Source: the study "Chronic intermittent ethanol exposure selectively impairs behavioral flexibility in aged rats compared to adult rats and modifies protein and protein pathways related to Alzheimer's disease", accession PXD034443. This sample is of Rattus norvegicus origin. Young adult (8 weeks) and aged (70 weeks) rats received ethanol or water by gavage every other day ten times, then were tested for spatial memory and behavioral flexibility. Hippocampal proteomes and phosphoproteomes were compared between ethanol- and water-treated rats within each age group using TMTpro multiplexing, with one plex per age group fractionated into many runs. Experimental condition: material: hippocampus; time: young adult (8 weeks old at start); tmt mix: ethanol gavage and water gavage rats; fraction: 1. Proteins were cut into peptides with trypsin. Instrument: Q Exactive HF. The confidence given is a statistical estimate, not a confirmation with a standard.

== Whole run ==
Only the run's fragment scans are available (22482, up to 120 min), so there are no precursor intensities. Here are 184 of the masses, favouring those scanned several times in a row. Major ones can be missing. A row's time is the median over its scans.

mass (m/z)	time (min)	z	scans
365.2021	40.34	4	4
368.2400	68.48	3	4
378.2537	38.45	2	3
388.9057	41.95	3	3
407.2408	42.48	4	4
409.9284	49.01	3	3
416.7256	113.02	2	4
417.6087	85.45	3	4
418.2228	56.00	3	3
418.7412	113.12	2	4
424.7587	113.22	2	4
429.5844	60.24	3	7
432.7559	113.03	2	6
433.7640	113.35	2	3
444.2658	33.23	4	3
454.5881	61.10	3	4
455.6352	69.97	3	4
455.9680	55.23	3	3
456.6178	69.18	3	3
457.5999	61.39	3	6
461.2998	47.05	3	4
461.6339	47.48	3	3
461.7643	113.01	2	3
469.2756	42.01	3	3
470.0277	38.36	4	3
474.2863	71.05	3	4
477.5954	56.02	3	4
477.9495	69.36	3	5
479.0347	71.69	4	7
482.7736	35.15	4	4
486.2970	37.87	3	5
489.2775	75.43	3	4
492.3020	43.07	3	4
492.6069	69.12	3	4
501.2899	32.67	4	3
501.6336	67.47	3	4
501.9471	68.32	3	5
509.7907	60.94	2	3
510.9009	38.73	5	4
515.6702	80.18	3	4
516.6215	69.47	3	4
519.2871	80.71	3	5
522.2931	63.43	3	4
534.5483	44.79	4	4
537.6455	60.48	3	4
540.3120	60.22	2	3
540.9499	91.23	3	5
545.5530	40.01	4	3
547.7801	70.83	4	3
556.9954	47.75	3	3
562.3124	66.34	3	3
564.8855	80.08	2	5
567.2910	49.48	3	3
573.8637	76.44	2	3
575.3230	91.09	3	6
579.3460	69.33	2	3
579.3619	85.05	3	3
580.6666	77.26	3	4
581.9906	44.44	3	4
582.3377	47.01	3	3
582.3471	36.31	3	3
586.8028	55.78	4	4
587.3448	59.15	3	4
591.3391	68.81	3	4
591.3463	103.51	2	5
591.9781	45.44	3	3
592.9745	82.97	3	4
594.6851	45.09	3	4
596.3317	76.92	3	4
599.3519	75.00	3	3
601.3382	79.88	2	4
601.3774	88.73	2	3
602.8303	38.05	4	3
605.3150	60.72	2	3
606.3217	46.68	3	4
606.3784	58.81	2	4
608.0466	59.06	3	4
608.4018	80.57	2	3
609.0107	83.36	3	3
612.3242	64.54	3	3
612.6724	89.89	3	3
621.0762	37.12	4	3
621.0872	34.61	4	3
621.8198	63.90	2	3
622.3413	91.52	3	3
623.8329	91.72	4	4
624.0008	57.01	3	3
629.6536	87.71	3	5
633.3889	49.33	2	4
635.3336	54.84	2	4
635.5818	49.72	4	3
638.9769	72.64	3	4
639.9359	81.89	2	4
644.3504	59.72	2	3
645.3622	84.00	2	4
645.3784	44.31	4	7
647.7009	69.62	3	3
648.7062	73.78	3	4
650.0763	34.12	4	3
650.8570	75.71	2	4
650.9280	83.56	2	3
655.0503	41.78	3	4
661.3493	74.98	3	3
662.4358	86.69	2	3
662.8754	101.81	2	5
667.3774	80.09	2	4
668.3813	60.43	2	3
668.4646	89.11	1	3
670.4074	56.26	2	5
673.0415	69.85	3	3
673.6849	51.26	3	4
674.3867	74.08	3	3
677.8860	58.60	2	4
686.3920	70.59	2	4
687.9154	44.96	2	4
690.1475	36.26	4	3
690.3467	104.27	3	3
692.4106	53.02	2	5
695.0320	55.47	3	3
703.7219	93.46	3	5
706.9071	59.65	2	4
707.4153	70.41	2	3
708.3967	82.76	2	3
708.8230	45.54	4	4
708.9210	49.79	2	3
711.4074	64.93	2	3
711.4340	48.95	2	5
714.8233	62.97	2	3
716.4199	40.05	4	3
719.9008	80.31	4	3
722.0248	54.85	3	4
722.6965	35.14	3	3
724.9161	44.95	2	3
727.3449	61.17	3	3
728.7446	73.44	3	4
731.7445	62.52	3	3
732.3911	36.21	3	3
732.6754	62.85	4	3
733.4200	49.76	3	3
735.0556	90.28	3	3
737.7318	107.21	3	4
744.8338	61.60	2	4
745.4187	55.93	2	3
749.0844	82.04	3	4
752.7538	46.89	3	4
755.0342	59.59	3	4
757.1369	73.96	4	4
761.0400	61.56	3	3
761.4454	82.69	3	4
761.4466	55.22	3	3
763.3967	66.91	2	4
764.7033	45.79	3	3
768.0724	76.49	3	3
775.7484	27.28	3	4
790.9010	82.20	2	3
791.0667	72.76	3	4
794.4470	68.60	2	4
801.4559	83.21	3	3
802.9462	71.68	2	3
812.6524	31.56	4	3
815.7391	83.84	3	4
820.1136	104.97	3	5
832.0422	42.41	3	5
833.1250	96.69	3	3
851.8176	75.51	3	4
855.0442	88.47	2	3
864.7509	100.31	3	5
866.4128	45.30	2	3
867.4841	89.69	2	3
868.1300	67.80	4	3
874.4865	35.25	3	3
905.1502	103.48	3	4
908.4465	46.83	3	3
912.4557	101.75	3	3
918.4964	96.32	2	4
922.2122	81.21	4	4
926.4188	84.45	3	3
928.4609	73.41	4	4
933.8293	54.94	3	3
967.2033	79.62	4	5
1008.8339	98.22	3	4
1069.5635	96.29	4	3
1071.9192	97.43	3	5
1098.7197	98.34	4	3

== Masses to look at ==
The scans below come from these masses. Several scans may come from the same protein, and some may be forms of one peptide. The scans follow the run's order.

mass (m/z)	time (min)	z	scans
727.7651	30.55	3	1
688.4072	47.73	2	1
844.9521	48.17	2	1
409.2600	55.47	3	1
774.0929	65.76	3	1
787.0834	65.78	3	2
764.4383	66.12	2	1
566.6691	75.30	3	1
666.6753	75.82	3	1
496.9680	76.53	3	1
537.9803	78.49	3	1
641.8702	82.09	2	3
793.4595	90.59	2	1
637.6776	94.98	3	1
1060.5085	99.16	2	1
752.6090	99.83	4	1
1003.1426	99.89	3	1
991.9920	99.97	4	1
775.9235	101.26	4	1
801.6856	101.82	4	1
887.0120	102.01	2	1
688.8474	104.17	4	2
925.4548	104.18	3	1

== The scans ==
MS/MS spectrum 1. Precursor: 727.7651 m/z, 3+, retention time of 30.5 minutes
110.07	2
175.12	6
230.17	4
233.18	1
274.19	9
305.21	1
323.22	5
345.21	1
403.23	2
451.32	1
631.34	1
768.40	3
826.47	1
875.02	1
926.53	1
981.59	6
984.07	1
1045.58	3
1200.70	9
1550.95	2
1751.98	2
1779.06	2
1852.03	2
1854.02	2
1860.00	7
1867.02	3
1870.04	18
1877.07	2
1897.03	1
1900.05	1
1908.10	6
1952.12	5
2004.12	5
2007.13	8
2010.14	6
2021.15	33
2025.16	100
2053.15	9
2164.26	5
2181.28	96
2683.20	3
Putative peptide: (tmtpro)-EK(tmtpro)DK(tmtpro)HVEEVR - 0.90
Fragment ions: imm H 110.07 | y1 175.12 | y2 274.19 | intact tag 305.21 | y3 403.23 | y5 631.34 | y6 768.40 | b3 981.59 | y7 1200.70 | b5 1550.95 | b7 1779.06 | b8 1908.10 | precursor 2181.28

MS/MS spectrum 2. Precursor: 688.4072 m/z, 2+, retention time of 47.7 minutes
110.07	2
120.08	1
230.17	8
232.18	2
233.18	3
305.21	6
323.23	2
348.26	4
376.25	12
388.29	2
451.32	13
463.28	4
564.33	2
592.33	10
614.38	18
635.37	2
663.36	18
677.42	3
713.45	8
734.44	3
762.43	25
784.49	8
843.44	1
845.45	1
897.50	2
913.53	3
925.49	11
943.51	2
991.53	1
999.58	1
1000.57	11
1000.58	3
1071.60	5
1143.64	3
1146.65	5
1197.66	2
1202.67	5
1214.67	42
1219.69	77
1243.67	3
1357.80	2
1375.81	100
Putative peptide: (tmtpro)-ASEAVYK(tmtpro) - 0.99
Fragment ions: intact tag 305.21 | a1 348.26 | b1 376.25 | y1 451.32 | b2 463.28 | a3 564.33 | b3 592.33 | y2 614.38 | a4 635.37 | b4 663.36 | y3 713.45 | a5 734.44 | b5 762.43 | y4 784.49 | a6 897.50 | y5 913.53 | b6 925.49 | y6 1000.57 | precursor 1375.81

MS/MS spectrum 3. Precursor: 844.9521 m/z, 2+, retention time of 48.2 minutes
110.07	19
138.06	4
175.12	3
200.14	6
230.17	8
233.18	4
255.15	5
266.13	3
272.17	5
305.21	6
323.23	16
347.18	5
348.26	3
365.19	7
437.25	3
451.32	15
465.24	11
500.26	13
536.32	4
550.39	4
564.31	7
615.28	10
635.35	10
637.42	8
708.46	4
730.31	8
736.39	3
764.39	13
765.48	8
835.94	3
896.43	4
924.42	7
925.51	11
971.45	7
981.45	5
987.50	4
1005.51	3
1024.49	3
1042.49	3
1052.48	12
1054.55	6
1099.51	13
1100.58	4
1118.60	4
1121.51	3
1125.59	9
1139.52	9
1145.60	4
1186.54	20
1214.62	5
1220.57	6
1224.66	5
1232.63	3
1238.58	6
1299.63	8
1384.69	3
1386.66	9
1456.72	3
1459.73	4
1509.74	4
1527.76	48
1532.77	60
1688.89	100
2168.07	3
Putative peptide: (tmtpro)-C(cam)VAEC(cam)GASVK(tmtpro) - 0.99
Fragment ions: intact tag 305.21 | a1 437.25 | y1 451.32 | b1 465.24 | a2 536.32 | y2 550.39 | b2 564.31 | b3 635.35 | y3 637.42 | y4 708.46 | a4 736.39 | b4 764.39 | y5 765.48 | precursor-18^2+ 835.94 | a5 896.43 | b5 924.42 | y6 925.51 | b6 981.45 | a7 1024.49 | b7 1052.48 | y7 1054.55 | b8-18 1121.51 | y8 1125.59 | b8 1139.52 | b9-18 1220.57 | y9 1224.66 | b9 1238.58 | precursor 1688.89

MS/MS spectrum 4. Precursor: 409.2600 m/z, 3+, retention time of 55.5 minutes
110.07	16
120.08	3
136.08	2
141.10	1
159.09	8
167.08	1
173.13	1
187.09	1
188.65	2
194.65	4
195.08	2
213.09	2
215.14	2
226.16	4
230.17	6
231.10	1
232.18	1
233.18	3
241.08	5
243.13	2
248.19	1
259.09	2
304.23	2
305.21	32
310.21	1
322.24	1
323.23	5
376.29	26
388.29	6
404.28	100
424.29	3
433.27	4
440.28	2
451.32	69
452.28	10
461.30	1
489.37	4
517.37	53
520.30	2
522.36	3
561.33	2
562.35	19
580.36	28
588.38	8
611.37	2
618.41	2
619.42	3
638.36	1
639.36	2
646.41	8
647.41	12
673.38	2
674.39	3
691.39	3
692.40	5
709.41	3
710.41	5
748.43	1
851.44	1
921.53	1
Putative peptide: unknown

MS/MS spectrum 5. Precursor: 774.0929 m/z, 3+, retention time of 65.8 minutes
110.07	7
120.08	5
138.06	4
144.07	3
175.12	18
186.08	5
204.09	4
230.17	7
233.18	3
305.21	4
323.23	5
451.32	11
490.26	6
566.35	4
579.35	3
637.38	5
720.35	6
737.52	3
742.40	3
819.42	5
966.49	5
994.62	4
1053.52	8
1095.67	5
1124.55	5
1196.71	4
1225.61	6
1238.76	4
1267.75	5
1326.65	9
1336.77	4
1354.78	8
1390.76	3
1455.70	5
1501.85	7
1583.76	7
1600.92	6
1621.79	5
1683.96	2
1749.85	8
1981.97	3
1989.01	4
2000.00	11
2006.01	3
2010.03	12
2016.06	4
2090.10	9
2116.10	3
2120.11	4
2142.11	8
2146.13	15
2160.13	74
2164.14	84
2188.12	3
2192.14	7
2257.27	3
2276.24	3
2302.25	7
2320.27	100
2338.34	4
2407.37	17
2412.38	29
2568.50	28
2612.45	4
Putative peptide: (tmtpro)-K(tmtpro)QETTASFVTESLDR - 0.99
Fragment ions: imm F 120.08 | y1 175.12 | intact tag 305.21 | y4 490.26 | y6 720.35 | b1 737.52 | y7 819.42 | y8 966.49 | b3 994.62 | y9 1053.52 | b4 1095.67 | y10 1124.55 | b5 1196.71 | y11 1225.61 | b6 1267.75 | y12 1326.65 | b7-18 1336.77 | b7 1354.78 | y13 1455.70 | b8 1501.85 | y14 1583.76 | b9 1600.92 | b10-18 1683.96 | precursor 2320.27

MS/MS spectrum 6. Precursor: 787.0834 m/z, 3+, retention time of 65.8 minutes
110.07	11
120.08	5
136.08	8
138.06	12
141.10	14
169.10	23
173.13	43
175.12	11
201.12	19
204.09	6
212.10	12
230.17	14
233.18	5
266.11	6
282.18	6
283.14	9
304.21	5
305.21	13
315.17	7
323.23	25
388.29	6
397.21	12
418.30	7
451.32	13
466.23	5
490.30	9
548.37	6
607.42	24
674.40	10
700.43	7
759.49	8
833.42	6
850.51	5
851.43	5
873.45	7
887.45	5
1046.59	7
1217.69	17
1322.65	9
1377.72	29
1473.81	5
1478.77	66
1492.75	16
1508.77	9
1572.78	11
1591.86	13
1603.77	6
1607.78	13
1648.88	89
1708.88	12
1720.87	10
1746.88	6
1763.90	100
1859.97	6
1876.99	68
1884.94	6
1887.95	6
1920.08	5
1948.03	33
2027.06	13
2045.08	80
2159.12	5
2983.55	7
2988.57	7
Putative peptide: SLNPALDGLTC(cam)GLTSHDK(tmtpro)R - 0.99
Fragment ions: imm H 110.07 | internal PA-28 141.10 | internal PA 169.10 | a2 173.13 | y1 175.12 | b2 201.12 | internal NP 212.10 | internal PAL 282.18 | internal NPA 283.14 | y2^2+ 304.21 | intact tag 305.21 | b3 315.17 | internal PALD 397.21 | b5-17 466.23 | y2 607.42 | y13-18^2+ 873.45 | y8 1217.69 | y9 1377.72 | y10 1478.77 | y11 1591.86 | y12 1648.88 | y13-17 1746.88 | y13 1763.90 | y14-17 1859.97 | y14 1876.99 | y15 1948.03 | y16-18 2027.06 | y16 2045.08 | y17 2159.12

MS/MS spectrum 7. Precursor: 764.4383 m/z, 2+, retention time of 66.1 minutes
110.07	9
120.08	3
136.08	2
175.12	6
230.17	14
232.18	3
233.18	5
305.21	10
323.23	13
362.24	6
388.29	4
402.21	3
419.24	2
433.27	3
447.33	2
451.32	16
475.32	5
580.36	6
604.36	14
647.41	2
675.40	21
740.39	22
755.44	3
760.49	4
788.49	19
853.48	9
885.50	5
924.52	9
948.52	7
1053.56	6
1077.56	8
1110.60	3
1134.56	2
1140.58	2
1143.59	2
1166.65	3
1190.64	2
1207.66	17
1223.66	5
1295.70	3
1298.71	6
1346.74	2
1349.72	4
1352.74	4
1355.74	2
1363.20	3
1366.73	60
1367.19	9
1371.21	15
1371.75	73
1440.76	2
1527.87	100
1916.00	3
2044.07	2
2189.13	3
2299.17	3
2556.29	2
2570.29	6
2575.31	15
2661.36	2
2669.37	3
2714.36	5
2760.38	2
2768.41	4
Putative peptide: (tmtpro)-GLEAIC(cam)EK(tmtpro) - 0.99
Fragment ions: intact tag 305.21 | b1 362.24 | a2 447.33 | y1 451.32 | b2 475.32 | y2 580.36 | b3 604.36 | a4 647.41 | b4 675.40 | y3 740.39 | precursor-18^2+ 755.44 | a5 760.49 | b5 788.49 | y4 853.48 | y5 924.52 | b6 948.52 | y6 1053.56 | b7 1077.56 | y7 1166.65 | precursor 1527.87

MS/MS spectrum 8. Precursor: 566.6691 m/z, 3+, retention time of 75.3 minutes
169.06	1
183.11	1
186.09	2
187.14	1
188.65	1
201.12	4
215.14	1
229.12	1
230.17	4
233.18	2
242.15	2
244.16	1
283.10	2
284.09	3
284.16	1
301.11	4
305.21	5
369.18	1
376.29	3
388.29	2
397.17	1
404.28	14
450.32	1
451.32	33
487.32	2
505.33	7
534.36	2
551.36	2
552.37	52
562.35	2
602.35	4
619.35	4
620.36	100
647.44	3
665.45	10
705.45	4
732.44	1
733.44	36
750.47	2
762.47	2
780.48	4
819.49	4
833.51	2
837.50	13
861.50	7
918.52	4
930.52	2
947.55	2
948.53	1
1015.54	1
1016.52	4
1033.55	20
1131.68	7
Putative peptide: (tmtpro)-VTDLQGDLTK(tmtpro) - 0.99
Fragment ions: internal QG 186.09 | internal LT-28 187.14 | internal DL-28 201.12 | internal LT 215.14 | internal DL 229.12 | internal LQ 242.15 | internal QGD 301.11 | intact tag 305.21 | a1 376.29 | b1 404.28 | y1 451.32 | b2-18 487.32 | b2 505.33 | y2-18 534.36 | y2 552.37 | b3-18 602.35 | b3 620.36 | y3-18 647.44 | y3 665.45 | a4 705.45 | b4 733.44 | y4-18 762.47 | y4 780.48 | y5-18 819.49 | a5 833.51 | y5 837.50 | b5 861.50 | b6 918.52 | y6-18 947.55 | y6-17 948.53 | b7-18 1015.54 | b7-17 1016.52 | b7 1033.55

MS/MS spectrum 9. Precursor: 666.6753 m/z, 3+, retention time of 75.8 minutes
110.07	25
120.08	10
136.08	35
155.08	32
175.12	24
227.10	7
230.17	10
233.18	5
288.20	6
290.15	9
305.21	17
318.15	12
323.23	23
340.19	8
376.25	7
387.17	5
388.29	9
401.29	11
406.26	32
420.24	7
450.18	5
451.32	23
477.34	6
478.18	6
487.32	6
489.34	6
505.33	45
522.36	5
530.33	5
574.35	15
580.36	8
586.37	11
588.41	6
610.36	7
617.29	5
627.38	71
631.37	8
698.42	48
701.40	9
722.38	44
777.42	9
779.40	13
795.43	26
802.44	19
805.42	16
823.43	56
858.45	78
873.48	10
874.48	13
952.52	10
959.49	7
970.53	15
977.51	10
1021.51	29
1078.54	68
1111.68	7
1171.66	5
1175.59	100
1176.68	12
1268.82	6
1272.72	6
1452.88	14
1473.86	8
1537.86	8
Putative peptide: (tmtpro)-TVC(cam)GTPGYC(cam)APEILR - 0.99
Fragment ions: imm Y 136.08 | internal PG 155.08 | y1 175.12 | internal PE 227.10 | y2 288.20 | intact tag 305.21 | internal PGY 318.15 | internal PEI 340.19 | y3 401.29 | b1 406.26 | a2 477.34 | internal PGYC(cam) 478.18 | b2-18 487.32 | b2 505.33 | y4 530.33 | y5-17 610.36 | y5 627.38 | y6 698.42 | b4 722.38 | a5 795.43 | b5-18 805.42 | b5 823.43 | y7 858.45 | b7-18 959.49 | b7 977.51 | y8 1021.51 | y9 1078.54 | y10 1175.59

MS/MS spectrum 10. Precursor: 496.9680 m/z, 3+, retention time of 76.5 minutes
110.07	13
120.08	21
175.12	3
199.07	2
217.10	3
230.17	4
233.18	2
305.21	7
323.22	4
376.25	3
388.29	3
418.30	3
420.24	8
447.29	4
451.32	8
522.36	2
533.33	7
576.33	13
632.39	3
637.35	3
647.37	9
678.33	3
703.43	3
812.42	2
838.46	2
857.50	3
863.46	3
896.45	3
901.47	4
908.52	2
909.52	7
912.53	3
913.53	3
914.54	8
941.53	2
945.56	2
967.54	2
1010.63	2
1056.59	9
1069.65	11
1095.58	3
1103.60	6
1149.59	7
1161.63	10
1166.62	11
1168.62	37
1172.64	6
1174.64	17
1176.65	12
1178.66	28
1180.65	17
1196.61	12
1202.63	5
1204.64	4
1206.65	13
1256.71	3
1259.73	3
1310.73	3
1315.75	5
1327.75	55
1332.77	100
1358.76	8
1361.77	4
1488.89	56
Putative peptide: no peptide assigned

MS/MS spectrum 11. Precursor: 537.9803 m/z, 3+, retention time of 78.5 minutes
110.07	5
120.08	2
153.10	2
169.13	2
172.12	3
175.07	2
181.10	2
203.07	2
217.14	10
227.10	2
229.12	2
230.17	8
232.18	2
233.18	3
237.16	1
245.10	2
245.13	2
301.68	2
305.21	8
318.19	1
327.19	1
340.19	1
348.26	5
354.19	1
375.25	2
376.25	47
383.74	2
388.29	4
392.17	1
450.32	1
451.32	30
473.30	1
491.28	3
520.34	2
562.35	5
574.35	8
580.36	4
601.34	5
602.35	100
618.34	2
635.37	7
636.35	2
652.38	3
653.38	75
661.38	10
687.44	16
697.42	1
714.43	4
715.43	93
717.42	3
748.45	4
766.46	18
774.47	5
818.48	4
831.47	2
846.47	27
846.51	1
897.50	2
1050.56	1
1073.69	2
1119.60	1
Putative peptide: (tmtpro)-APEIMLN(deam)SK(tmtpro) - 0.99
Fragment ions: internal N(deam)S-28 175.07 | internal N(deam)S 203.07 | internal IM-28 217.14 | internal PE 227.10 | internal LN(deam) 229.12 | internal IM 245.13 | intact tag 305.21 | y3-18^2+ 318.19 | y3^2+ 327.19 | internal PEI 340.19 | a1 348.26 | b1 376.25 | y4^2+ 383.74 | y1 451.32 | b2 473.30 | y2-18 520.34 | a3 574.35 | b3 602.35 | y3-18 635.37 | y3-17 636.35 | y3 653.38 | a4 687.44 | b4-18 697.42 | b4 715.43 | y4-18 748.45 | y4 766.46 | a5 818.48 | b5 846.47 | y5 897.50

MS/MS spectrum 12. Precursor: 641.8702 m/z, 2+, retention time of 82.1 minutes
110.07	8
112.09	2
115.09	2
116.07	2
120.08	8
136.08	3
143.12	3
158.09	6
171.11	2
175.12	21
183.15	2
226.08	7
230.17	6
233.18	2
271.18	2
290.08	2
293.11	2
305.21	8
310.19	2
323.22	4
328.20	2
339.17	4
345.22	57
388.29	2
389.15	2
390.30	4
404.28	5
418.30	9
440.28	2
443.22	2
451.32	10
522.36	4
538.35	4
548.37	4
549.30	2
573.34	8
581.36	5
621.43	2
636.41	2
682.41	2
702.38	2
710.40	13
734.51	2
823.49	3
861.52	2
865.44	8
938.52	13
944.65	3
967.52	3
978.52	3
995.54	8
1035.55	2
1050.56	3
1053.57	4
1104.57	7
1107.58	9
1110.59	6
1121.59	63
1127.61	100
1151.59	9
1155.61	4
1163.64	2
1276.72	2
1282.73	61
Putative peptide: (tmtpro)-LYELDGLR - 0.99
Fragment ions: imm R-17 112.09 | imm Y 136.08 | y1-17 158.09 | y1 175.12 | y2-17 271.18 | intact tag 305.21 | y3-17 328.20 | y3 345.22 | a1 390.30 | b1 418.30 | y4-17 443.22 | y5 573.34 | b2 581.36 | a3 682.41 | y6 702.38 | b3 710.40 | b4 823.49 | y7 865.44 | b5 938.52 | b6 995.54 | precursor 1282.73

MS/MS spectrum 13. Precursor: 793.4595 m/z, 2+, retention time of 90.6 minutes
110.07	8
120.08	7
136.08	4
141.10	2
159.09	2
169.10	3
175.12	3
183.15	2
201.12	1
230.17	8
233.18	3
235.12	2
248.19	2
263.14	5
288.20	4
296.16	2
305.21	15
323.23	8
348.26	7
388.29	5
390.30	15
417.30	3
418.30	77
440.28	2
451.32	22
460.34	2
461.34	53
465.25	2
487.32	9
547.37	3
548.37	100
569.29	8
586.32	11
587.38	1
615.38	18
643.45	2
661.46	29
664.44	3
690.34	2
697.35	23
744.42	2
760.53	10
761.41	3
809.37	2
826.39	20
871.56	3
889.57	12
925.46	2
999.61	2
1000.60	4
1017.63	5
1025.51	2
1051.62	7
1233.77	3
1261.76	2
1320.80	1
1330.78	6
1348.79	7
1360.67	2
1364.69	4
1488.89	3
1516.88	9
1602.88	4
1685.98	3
Putative peptide: (tmtpro)-IC(triox)QEVLPK(tmtpro) - 0.90
Fragment ions: intact tag 305.21 | a1 390.30 | b1 418.30 | y1 451.32 | y2 548.37 | b2 569.29 | y3-18 643.45 | y3 661.46 | b3 697.35 | y4 760.53 | b4-17 809.37 | b4 826.39 | y5-18 871.56 | y5 889.57 | b5 925.46 | y6-18 999.61 | y6-17 1000.60 | y6 1017.63

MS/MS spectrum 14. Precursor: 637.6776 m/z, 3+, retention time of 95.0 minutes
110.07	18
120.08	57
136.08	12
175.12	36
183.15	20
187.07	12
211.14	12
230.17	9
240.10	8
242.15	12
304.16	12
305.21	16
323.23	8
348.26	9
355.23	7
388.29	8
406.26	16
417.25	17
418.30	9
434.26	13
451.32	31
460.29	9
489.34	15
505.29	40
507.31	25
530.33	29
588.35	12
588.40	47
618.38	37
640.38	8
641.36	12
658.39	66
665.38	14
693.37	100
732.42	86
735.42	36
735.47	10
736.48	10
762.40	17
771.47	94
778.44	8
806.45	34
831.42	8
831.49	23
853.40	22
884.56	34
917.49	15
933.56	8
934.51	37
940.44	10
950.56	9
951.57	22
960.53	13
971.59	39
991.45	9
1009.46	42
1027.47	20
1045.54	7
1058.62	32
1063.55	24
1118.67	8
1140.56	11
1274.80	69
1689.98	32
Putative peptide: (tmtpro)-TTGEC(cam)SSLIQLLER - 0.99
Fragment ions: y1 175.12 | internal GE 187.07 | internal IQ 242.15 | y2 304.16 | intact tag 305.21 | internal LIQ 355.23 | b1 406.26 | y3 417.25 | b2 507.31 | y4 530.33 | y5-18 640.38 | y5-17 641.36 | y5 658.39 | a4 665.38 | b4 693.37 | y6 771.47 | b5 853.40 | y7 884.56 | b6 940.44 | y8 971.59 | b7-18 1009.46 | b7 1027.47 | y9 1058.62 | b8 1140.56

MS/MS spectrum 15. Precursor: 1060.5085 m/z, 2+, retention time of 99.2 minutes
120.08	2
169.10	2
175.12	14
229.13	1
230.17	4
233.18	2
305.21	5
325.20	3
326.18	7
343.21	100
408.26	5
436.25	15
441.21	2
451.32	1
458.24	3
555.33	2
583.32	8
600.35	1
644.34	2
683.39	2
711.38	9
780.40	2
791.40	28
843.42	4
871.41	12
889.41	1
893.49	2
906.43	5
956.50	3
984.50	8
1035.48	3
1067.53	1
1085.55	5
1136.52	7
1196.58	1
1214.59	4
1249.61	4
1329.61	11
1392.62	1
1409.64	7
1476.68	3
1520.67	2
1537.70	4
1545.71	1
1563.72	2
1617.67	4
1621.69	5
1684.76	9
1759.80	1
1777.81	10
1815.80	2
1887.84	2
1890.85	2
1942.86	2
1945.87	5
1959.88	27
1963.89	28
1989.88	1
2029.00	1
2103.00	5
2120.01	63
Putative peptide: (tmtpro)-MFQC(cam)ITEDFSVDPAR - 0.99
Fragment ions: imm F 120.08 | internal PA 169.10 | y1 175.12 | y2-17 229.13 | intact tag 305.21 | y3-18 325.20 | y3-17 326.18 | y3 343.21 | a1 408.26 | b1 436.25 | y4-17 441.21 | y4 458.24 | a2 555.33 | b2 583.32 | y6 644.34 | a3 683.39 | b3 711.38 | y7 791.40 | a4 843.42 | b4 871.41 | y8-17 889.41 | y8 906.43 | a5 956.50 | b5 984.50 | y9 1035.48 | b6-18 1067.53 | b6 1085.55 | y10 1136.52 | b7-18 1196.58 | b7 1214.59 | y11 1249.61 | b8 1329.61 | y12-17 1392.62 | y12 1409.64 | b9 1476.68 | y13-17 1520.67 | y13 1537.70 | b10-18 1545.71 | b10 1563.72 | y14 1684.76 | b12-18 1759.80 | b12 1777.81 | precursor 2120.01

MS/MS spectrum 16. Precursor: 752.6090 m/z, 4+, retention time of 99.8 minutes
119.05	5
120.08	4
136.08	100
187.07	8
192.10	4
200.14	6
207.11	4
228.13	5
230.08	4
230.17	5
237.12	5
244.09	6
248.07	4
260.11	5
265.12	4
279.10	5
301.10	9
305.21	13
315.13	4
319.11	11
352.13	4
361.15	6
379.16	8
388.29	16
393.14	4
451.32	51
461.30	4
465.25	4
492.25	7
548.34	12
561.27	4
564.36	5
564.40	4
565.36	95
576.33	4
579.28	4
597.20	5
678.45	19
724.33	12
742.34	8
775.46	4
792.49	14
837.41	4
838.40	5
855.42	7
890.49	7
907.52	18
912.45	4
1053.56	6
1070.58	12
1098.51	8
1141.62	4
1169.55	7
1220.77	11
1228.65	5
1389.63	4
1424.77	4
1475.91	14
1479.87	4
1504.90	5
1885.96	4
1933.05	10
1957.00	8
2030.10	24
Putative peptide: YTNLSYIGEGAYGMVC(cam)SAYDNLNK(tmtpro) - 0.99
Fragment ions: imm Y 136.08 | internal GE 187.07 | internal NL-28 200.14 | internal NL 228.13 | internal DN 230.08 | a2 237.12 | internal GEG 244.09 | internal C(cam)S 248.07 | internal VC(cam) 260.11 | b2 265.12 | internal YD 279.10 | internal C(cam)SA-18 301.10 | intact tag 305.21 | internal GEGA 315.13 | internal C(cam)SA 319.11 | internal YGM 352.13 | b3-18 361.15 | b3 379.16 | internal YDN 393.14 | y1 451.32 | b4 492.25 | y2-17 548.34 | b5-18 561.27 | y2 565.36 | b5 579.28 | y3 678.45 | b6-18 724.33 | b6 742.34 | y4-17 775.46 | y4 792.49 | b7-18 837.41 | b7 855.42 | y5-17 890.49 | y5 907.52 | b8 912.45 | y6-17 1053.56 | y6 1070.58 | b10 1098.51 | y7 1141.62 | b11 1169.55 | y8 1228.65 | b13 1389.63

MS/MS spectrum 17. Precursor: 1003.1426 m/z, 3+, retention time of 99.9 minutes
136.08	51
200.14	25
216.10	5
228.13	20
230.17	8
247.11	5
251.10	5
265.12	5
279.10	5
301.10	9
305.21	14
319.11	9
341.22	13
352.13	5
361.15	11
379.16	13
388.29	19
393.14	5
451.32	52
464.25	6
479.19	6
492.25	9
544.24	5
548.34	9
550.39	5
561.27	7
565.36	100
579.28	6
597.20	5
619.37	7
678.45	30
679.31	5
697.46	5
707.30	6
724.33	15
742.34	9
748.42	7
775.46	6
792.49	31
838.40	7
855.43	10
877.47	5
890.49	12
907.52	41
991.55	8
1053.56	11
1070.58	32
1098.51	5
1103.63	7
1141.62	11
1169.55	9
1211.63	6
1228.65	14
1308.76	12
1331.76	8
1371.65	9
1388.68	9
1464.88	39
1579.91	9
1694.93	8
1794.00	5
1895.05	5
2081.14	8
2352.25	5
The same neutral mass as scan 16, in a different charge state and at about the same time. The peaks in common include that scan's y1, y2, y3, y4, y5, y6, y7 and y8.
Putative peptide: YTNLSYIGEGAYGMVC(cam)SAYDNLNK(tmtpro) - 0.99
Fragment ions: imm Y 136.08 | internal NL-28 200.14 | internal TN 216.10 | internal NL 228.13 | b2-18 247.11 | internal SY 251.10 | b2 265.12 | internal YD 279.10 | internal C(cam)SA-18 301.10 | intact tag 305.21 | internal C(cam)SA 319.11 | internal YGM 352.13 | b3-18 361.15 | b3 379.16 | internal YDN 393.14 | y1 451.32 | a4 464.25 | b4 492.25 | y2-17 548.34 | b5-18 561.27 | y2 565.36 | b5 579.28 | y3 678.45 | b6-18 724.33 | b6 742.34 | y4-17 775.46 | y4 792.49 | b7 855.43 | y5-17 890.49 | y5 907.52 | y6-17 1053.56 | y6 1070.58 | b10 1098.51 | y7 1141.62 | b11 1169.55 | y8-17 1211.63 | y8 1228.65 | y9-17 1371.65 | y9 1388.68

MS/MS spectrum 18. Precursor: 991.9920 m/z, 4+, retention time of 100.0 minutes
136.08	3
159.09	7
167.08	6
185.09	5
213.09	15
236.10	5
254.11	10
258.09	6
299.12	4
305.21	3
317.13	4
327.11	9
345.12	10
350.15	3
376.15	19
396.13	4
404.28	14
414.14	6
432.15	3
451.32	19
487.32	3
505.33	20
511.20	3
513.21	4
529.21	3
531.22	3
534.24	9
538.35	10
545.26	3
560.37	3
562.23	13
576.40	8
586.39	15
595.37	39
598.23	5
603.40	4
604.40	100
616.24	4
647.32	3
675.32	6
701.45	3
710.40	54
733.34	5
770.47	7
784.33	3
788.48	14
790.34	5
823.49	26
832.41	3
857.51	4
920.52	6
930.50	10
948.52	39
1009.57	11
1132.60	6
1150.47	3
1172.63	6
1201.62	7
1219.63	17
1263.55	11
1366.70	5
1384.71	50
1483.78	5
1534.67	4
Putative peptide: (tmtpro)-VTVPSC(cam)PSSPC(cam)SSVTSSTENLVPDYWIDGSK(tmtpro) - 0.99
Fragment ions: imm Y 136.08 | imm W 159.09 | internal PS-18 167.08 | internal PS 185.09 | internal PD 213.09 | internal C(cam)P 258.09 | intact tag 305.21 | internal PSC(cam)-18 327.11 | internal PSC(cam) 345.12 | internal YW 350.15 | internal PDY 376.15 | b1 404.28 | internal SC(cam)PS 432.15 | y1 451.32 | b2-18 487.32 | b2 505.33 | internal PSC(cam)PS 529.21 | internal PC(cam)SSV 531.22 | y2 538.35 | internal PDYW 562.23 | a3 576.40 | b3-18 586.39 | y3 595.37 | b3 604.40 | internal PSC(cam)PSS 616.24 | internal PDYWI 675.32 | b4 701.45 | y4 710.40 | b5-18 770.47 | b5 788.48 | internal PDYWID 790.34 | y5 823.49 | a6 920.52 | b6-18 930.50 | b6 948.52 | y6 1009.57 | b8 1132.60 | y7 1172.63 | b9 1219.63 | y9-18 1366.70 | y9 1384.71 | y10 1483.78

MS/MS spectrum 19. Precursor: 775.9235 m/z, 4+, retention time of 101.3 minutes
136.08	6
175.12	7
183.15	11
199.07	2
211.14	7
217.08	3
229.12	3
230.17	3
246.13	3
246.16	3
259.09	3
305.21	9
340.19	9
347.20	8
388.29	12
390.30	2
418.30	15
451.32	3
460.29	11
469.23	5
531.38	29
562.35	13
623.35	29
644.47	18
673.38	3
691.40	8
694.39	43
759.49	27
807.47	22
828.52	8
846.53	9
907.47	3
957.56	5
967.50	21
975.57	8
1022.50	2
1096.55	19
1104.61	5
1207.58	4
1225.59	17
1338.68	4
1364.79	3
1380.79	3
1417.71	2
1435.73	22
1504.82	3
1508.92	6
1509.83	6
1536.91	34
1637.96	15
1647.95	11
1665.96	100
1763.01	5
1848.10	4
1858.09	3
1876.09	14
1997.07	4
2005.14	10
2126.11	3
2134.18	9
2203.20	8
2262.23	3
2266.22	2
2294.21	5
Putative peptide: (tmtpro)-LILDSEEK(tmtpro)EPLEEC(cam)LAYLTAR - 0.99
Fragment ions: imm Y 136.08 | y1 175.12 | internal PL-28 183.15 | internal SE-18 199.07 | internal PL 211.14 | internal SE 217.08 | internal LD 229.12 | y2 246.16 | internal EE 259.09 | intact tag 305.21 | internal EPL 340.19 | y3 347.20 | a1 390.30 | b1 418.30 | y4 460.29 | internal EPLE 469.23 | b2 531.38 | internal EK(tmtpro) 562.35 | y5 623.35 | b3 644.47 | internal EEK(tmtpro)-18 673.38 | internal EEK(tmtpro) 691.40 | y6 694.39 | b4 759.49 | y7 807.47 | b5-18 828.52 | b5 846.53 | b6-18 957.56 | y8 967.50 | b6 975.57 | y9 1096.55 | b7 1104.61 | y10-18 1207.58 | y10 1225.59 | y11 1338.68 | y12-18 1417.71 | y12 1435.73 | a8 1508.92 | b8 1536.91 | a9 1637.96 | b9-18 1647.95 | b9 1665.96 | b10 1763.01 | a11 1848.10 | b11-18 1858.09 | b11 1876.09 | y14 1997.07 | b12 2005.14 | y15 2126.11 | b13 2134.18 | a14 2266.22 | b14 2294.21

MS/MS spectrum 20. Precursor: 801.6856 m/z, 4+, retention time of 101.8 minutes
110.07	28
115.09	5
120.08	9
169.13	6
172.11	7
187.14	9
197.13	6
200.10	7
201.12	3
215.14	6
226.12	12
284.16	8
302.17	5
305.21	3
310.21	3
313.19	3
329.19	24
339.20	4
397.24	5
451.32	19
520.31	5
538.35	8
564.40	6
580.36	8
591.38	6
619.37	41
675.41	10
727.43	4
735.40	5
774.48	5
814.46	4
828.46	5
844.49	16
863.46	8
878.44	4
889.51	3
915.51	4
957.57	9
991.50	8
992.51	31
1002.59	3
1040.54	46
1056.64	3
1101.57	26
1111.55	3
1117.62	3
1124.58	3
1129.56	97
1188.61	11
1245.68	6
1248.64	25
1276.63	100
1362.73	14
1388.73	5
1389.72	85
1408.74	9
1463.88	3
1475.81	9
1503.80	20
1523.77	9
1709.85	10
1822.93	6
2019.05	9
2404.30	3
Putative peptide: (tmtpro)-ASGVPQLVEPVLWDYGADLDVHSK(tmtpro) - 0.99
Fragment ions: imm H 110.07 | intact tag 305.21 | internal PVL 310.21 | internal PQL 339.20 | y1 451.32 | b3 520.31 | y2 538.35 | a4 591.38 | b4 619.37 | y3 675.41 | y4 774.48 | b6 844.49 | y5 889.51 | b7 957.57 | y6 1002.59 | b8 1056.64 | y7 1117.62 | y9 1245.68 | y22-17^2+ 1362.73 | y10 1408.74 | y11 1523.77 | y12 1709.85 | y13 1822.93 | y15 2019.05

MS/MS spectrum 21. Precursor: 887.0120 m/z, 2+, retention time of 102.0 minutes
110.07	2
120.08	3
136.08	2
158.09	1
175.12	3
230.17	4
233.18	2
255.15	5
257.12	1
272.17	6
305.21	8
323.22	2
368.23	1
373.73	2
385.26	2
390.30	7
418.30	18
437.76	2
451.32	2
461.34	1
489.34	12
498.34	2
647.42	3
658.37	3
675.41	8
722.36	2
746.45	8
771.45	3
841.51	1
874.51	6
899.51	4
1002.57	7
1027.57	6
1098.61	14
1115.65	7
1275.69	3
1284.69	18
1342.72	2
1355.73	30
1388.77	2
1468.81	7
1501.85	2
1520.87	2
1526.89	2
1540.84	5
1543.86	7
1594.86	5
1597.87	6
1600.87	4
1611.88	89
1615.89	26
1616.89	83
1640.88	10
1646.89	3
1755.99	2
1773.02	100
Putative peptide: (tmtpro)-LAWAQQLC(cam)LLPR - 0.99
Fragment ions: y1-17 158.09 | y1 175.12 | y2-17 255.15 | y2 272.17 | intact tag 305.21 | y3-17 368.23 | y3 385.26 | a1 390.30 | b1 418.30 | a2 461.34 | b2 489.34 | y4 498.34 | a3 647.42 | y5 658.37 | b3 675.41 | b4 746.45 | y6 771.45 | b5 874.51 | y7 899.51 | b6 1002.57 | y8 1027.57 | y9 1098.61 | b7 1115.65 | b8 1275.69 | y10 1284.69 | y11 1355.73 | b9 1388.77 | b10 1501.85 | precursor 1773.02

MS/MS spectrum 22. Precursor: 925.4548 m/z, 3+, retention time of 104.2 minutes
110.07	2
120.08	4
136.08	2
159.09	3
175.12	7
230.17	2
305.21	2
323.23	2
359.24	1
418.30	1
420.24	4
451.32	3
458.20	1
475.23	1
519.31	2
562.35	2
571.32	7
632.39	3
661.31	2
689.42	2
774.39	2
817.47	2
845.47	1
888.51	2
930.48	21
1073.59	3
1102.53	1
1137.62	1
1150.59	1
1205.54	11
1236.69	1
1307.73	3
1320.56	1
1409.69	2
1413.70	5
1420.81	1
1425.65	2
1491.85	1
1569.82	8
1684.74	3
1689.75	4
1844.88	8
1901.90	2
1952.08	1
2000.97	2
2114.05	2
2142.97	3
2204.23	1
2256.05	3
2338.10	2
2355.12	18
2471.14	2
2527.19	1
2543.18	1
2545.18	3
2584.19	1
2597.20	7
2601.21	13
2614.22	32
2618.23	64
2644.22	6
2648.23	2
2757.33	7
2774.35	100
Putative peptide: not identified

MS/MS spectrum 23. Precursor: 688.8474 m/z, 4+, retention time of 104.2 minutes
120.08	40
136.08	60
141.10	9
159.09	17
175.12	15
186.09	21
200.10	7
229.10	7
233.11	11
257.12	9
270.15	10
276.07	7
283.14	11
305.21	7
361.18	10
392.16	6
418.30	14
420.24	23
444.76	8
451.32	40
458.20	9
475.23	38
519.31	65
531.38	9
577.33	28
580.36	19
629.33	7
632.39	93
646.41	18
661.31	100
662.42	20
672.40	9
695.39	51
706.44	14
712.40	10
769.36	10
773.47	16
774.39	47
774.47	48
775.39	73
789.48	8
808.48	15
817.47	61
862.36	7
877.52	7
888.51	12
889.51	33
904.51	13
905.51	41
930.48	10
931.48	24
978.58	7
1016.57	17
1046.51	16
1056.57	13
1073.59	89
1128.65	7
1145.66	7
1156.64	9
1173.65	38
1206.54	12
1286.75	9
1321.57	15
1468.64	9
Putative peptide: (tmtpro)-DVLGQAQGVLFDC(cam)DGVLWNGER - 0.99
Fragment ions: imm F 120.08 | imm W 159.09 | y1 175.12 | internal GQ 186.09 | internal QA 200.10 | internal GQA 257.12 | internal DC(cam) 276.07 | intact tag 305.21 | y3 361.18 | b1 420.24 | y4-17 458.20 | y4 475.23 | b2 519.31 | b3 632.39 | y5 661.31 | y6 774.39 | a5 789.48 | b5 817.47 | b6 888.51 | y8 930.48 | b7 1016.57 | b8-17 1056.57 | b8 1073.59

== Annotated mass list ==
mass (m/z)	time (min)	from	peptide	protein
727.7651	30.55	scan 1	(tmtpro)-EK(tmtpro)DK(tmtpro)HVEEVR	Stmn1
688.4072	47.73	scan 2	(tmtpro)-ASEAVYK(tmtpro)	FAD synthase (A6J6F7)
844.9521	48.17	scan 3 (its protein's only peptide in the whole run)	(tmtpro)-C(cam)VAEC(cam)GASVK(tmtpro)	Csmd1 (rests on one peptide)
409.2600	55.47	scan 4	unknown	-
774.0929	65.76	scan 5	(tmtpro)-K(tmtpro)QETTASFVTESLDR	Akap10
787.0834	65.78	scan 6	SLNPALDGLTC(cam)GLTSHDK(tmtpro)R	Wdr47
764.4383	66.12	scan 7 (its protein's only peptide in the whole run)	(tmtpro)-GLEAIC(cam)EK(tmtpro)	Dhcr24 (rests on one peptide)
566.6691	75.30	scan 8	(tmtpro)-VTDLQGDLTK(tmtpro)	Wdr47
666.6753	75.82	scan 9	(tmtpro)-TVC(cam)GTPGYC(cam)APEILR	Camk4
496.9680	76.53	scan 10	unknown	-
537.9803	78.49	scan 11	(tmtpro)-APEIMLN(deam)SK(tmtpro)	Mapk1 (or a close relative)
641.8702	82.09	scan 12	(tmtpro)-LYELDGLR	Uchl5
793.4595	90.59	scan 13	(tmtpro)-IC(triox)QEVLPK(tmtpro)	Nipsnap2
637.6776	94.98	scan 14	(tmtpro)-TTGEC(cam)SSLIQLLER	Focad
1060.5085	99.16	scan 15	(tmtpro)-MFQC(cam)ITEDFSVDPAR	Pdxp
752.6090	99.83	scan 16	YTNLSYIGEGAYGMVC(cam)SAYDNLNK(tmtpro)	Mapk1
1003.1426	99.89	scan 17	YTNLSYIGEGAYGMVC(cam)SAYDNLNK(tmtpro)	Mapk1
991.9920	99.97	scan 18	(tmtpro)-VTVPSC(cam)PSSPC(cam)SSVTSSTENLVPDYWIDGSK(tmtpro)	Camk4
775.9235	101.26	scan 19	(tmtpro)-LILDSEEK(tmtpro)EPLEEC(cam)LAYLTAR	FAD synthase (A6J6F7)
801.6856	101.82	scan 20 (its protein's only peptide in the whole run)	(tmtpro)-ASGVPQLVEPVLWDYGADLDVHSK(tmtpro)	Hexd (rests on one peptide)
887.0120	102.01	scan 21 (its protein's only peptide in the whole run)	(tmtpro)-LAWAQQLC(cam)LLPR	Ralgapb (rests on one peptide)
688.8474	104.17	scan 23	(tmtpro)-DVLGQAQGVLFDC(cam)DGVLWNGER	Pdxp
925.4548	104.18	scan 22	unknown	-

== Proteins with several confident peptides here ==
- Scans 2 and 19: 2 peptides of FAD synthase (rCG_62600, A6J6F7). These scans cover residues 228-248 and 265-271 of its 552 residues.
- Scans 6 and 8: 2 peptides of WD repeat domain 47 (Wdr47, G3V9M3). These scans cover residues 319-337 and 877-886 of its 928 residues.
- Scans 9 and 18: 2 peptides of Calcium/calmodulin-dependent protein kinase type IV (Camk4, P13234). These scans cover residues 4-34 and 196-210 of its 474 residues.
- Scans 11, 16 and 17: 2 peptides of Mitogen-activated protein kinase 1 (Mapk1, P63086). These scans cover residues 23-46 and 193-201 of its 358 residues. 1 of the peptides could also come from a close relative.
- Scans 15 and 23: 2 peptides of Chronophin (Pdxp, Q8VD52). These scans cover residues 14-35 and 214-228 of its 309 residues.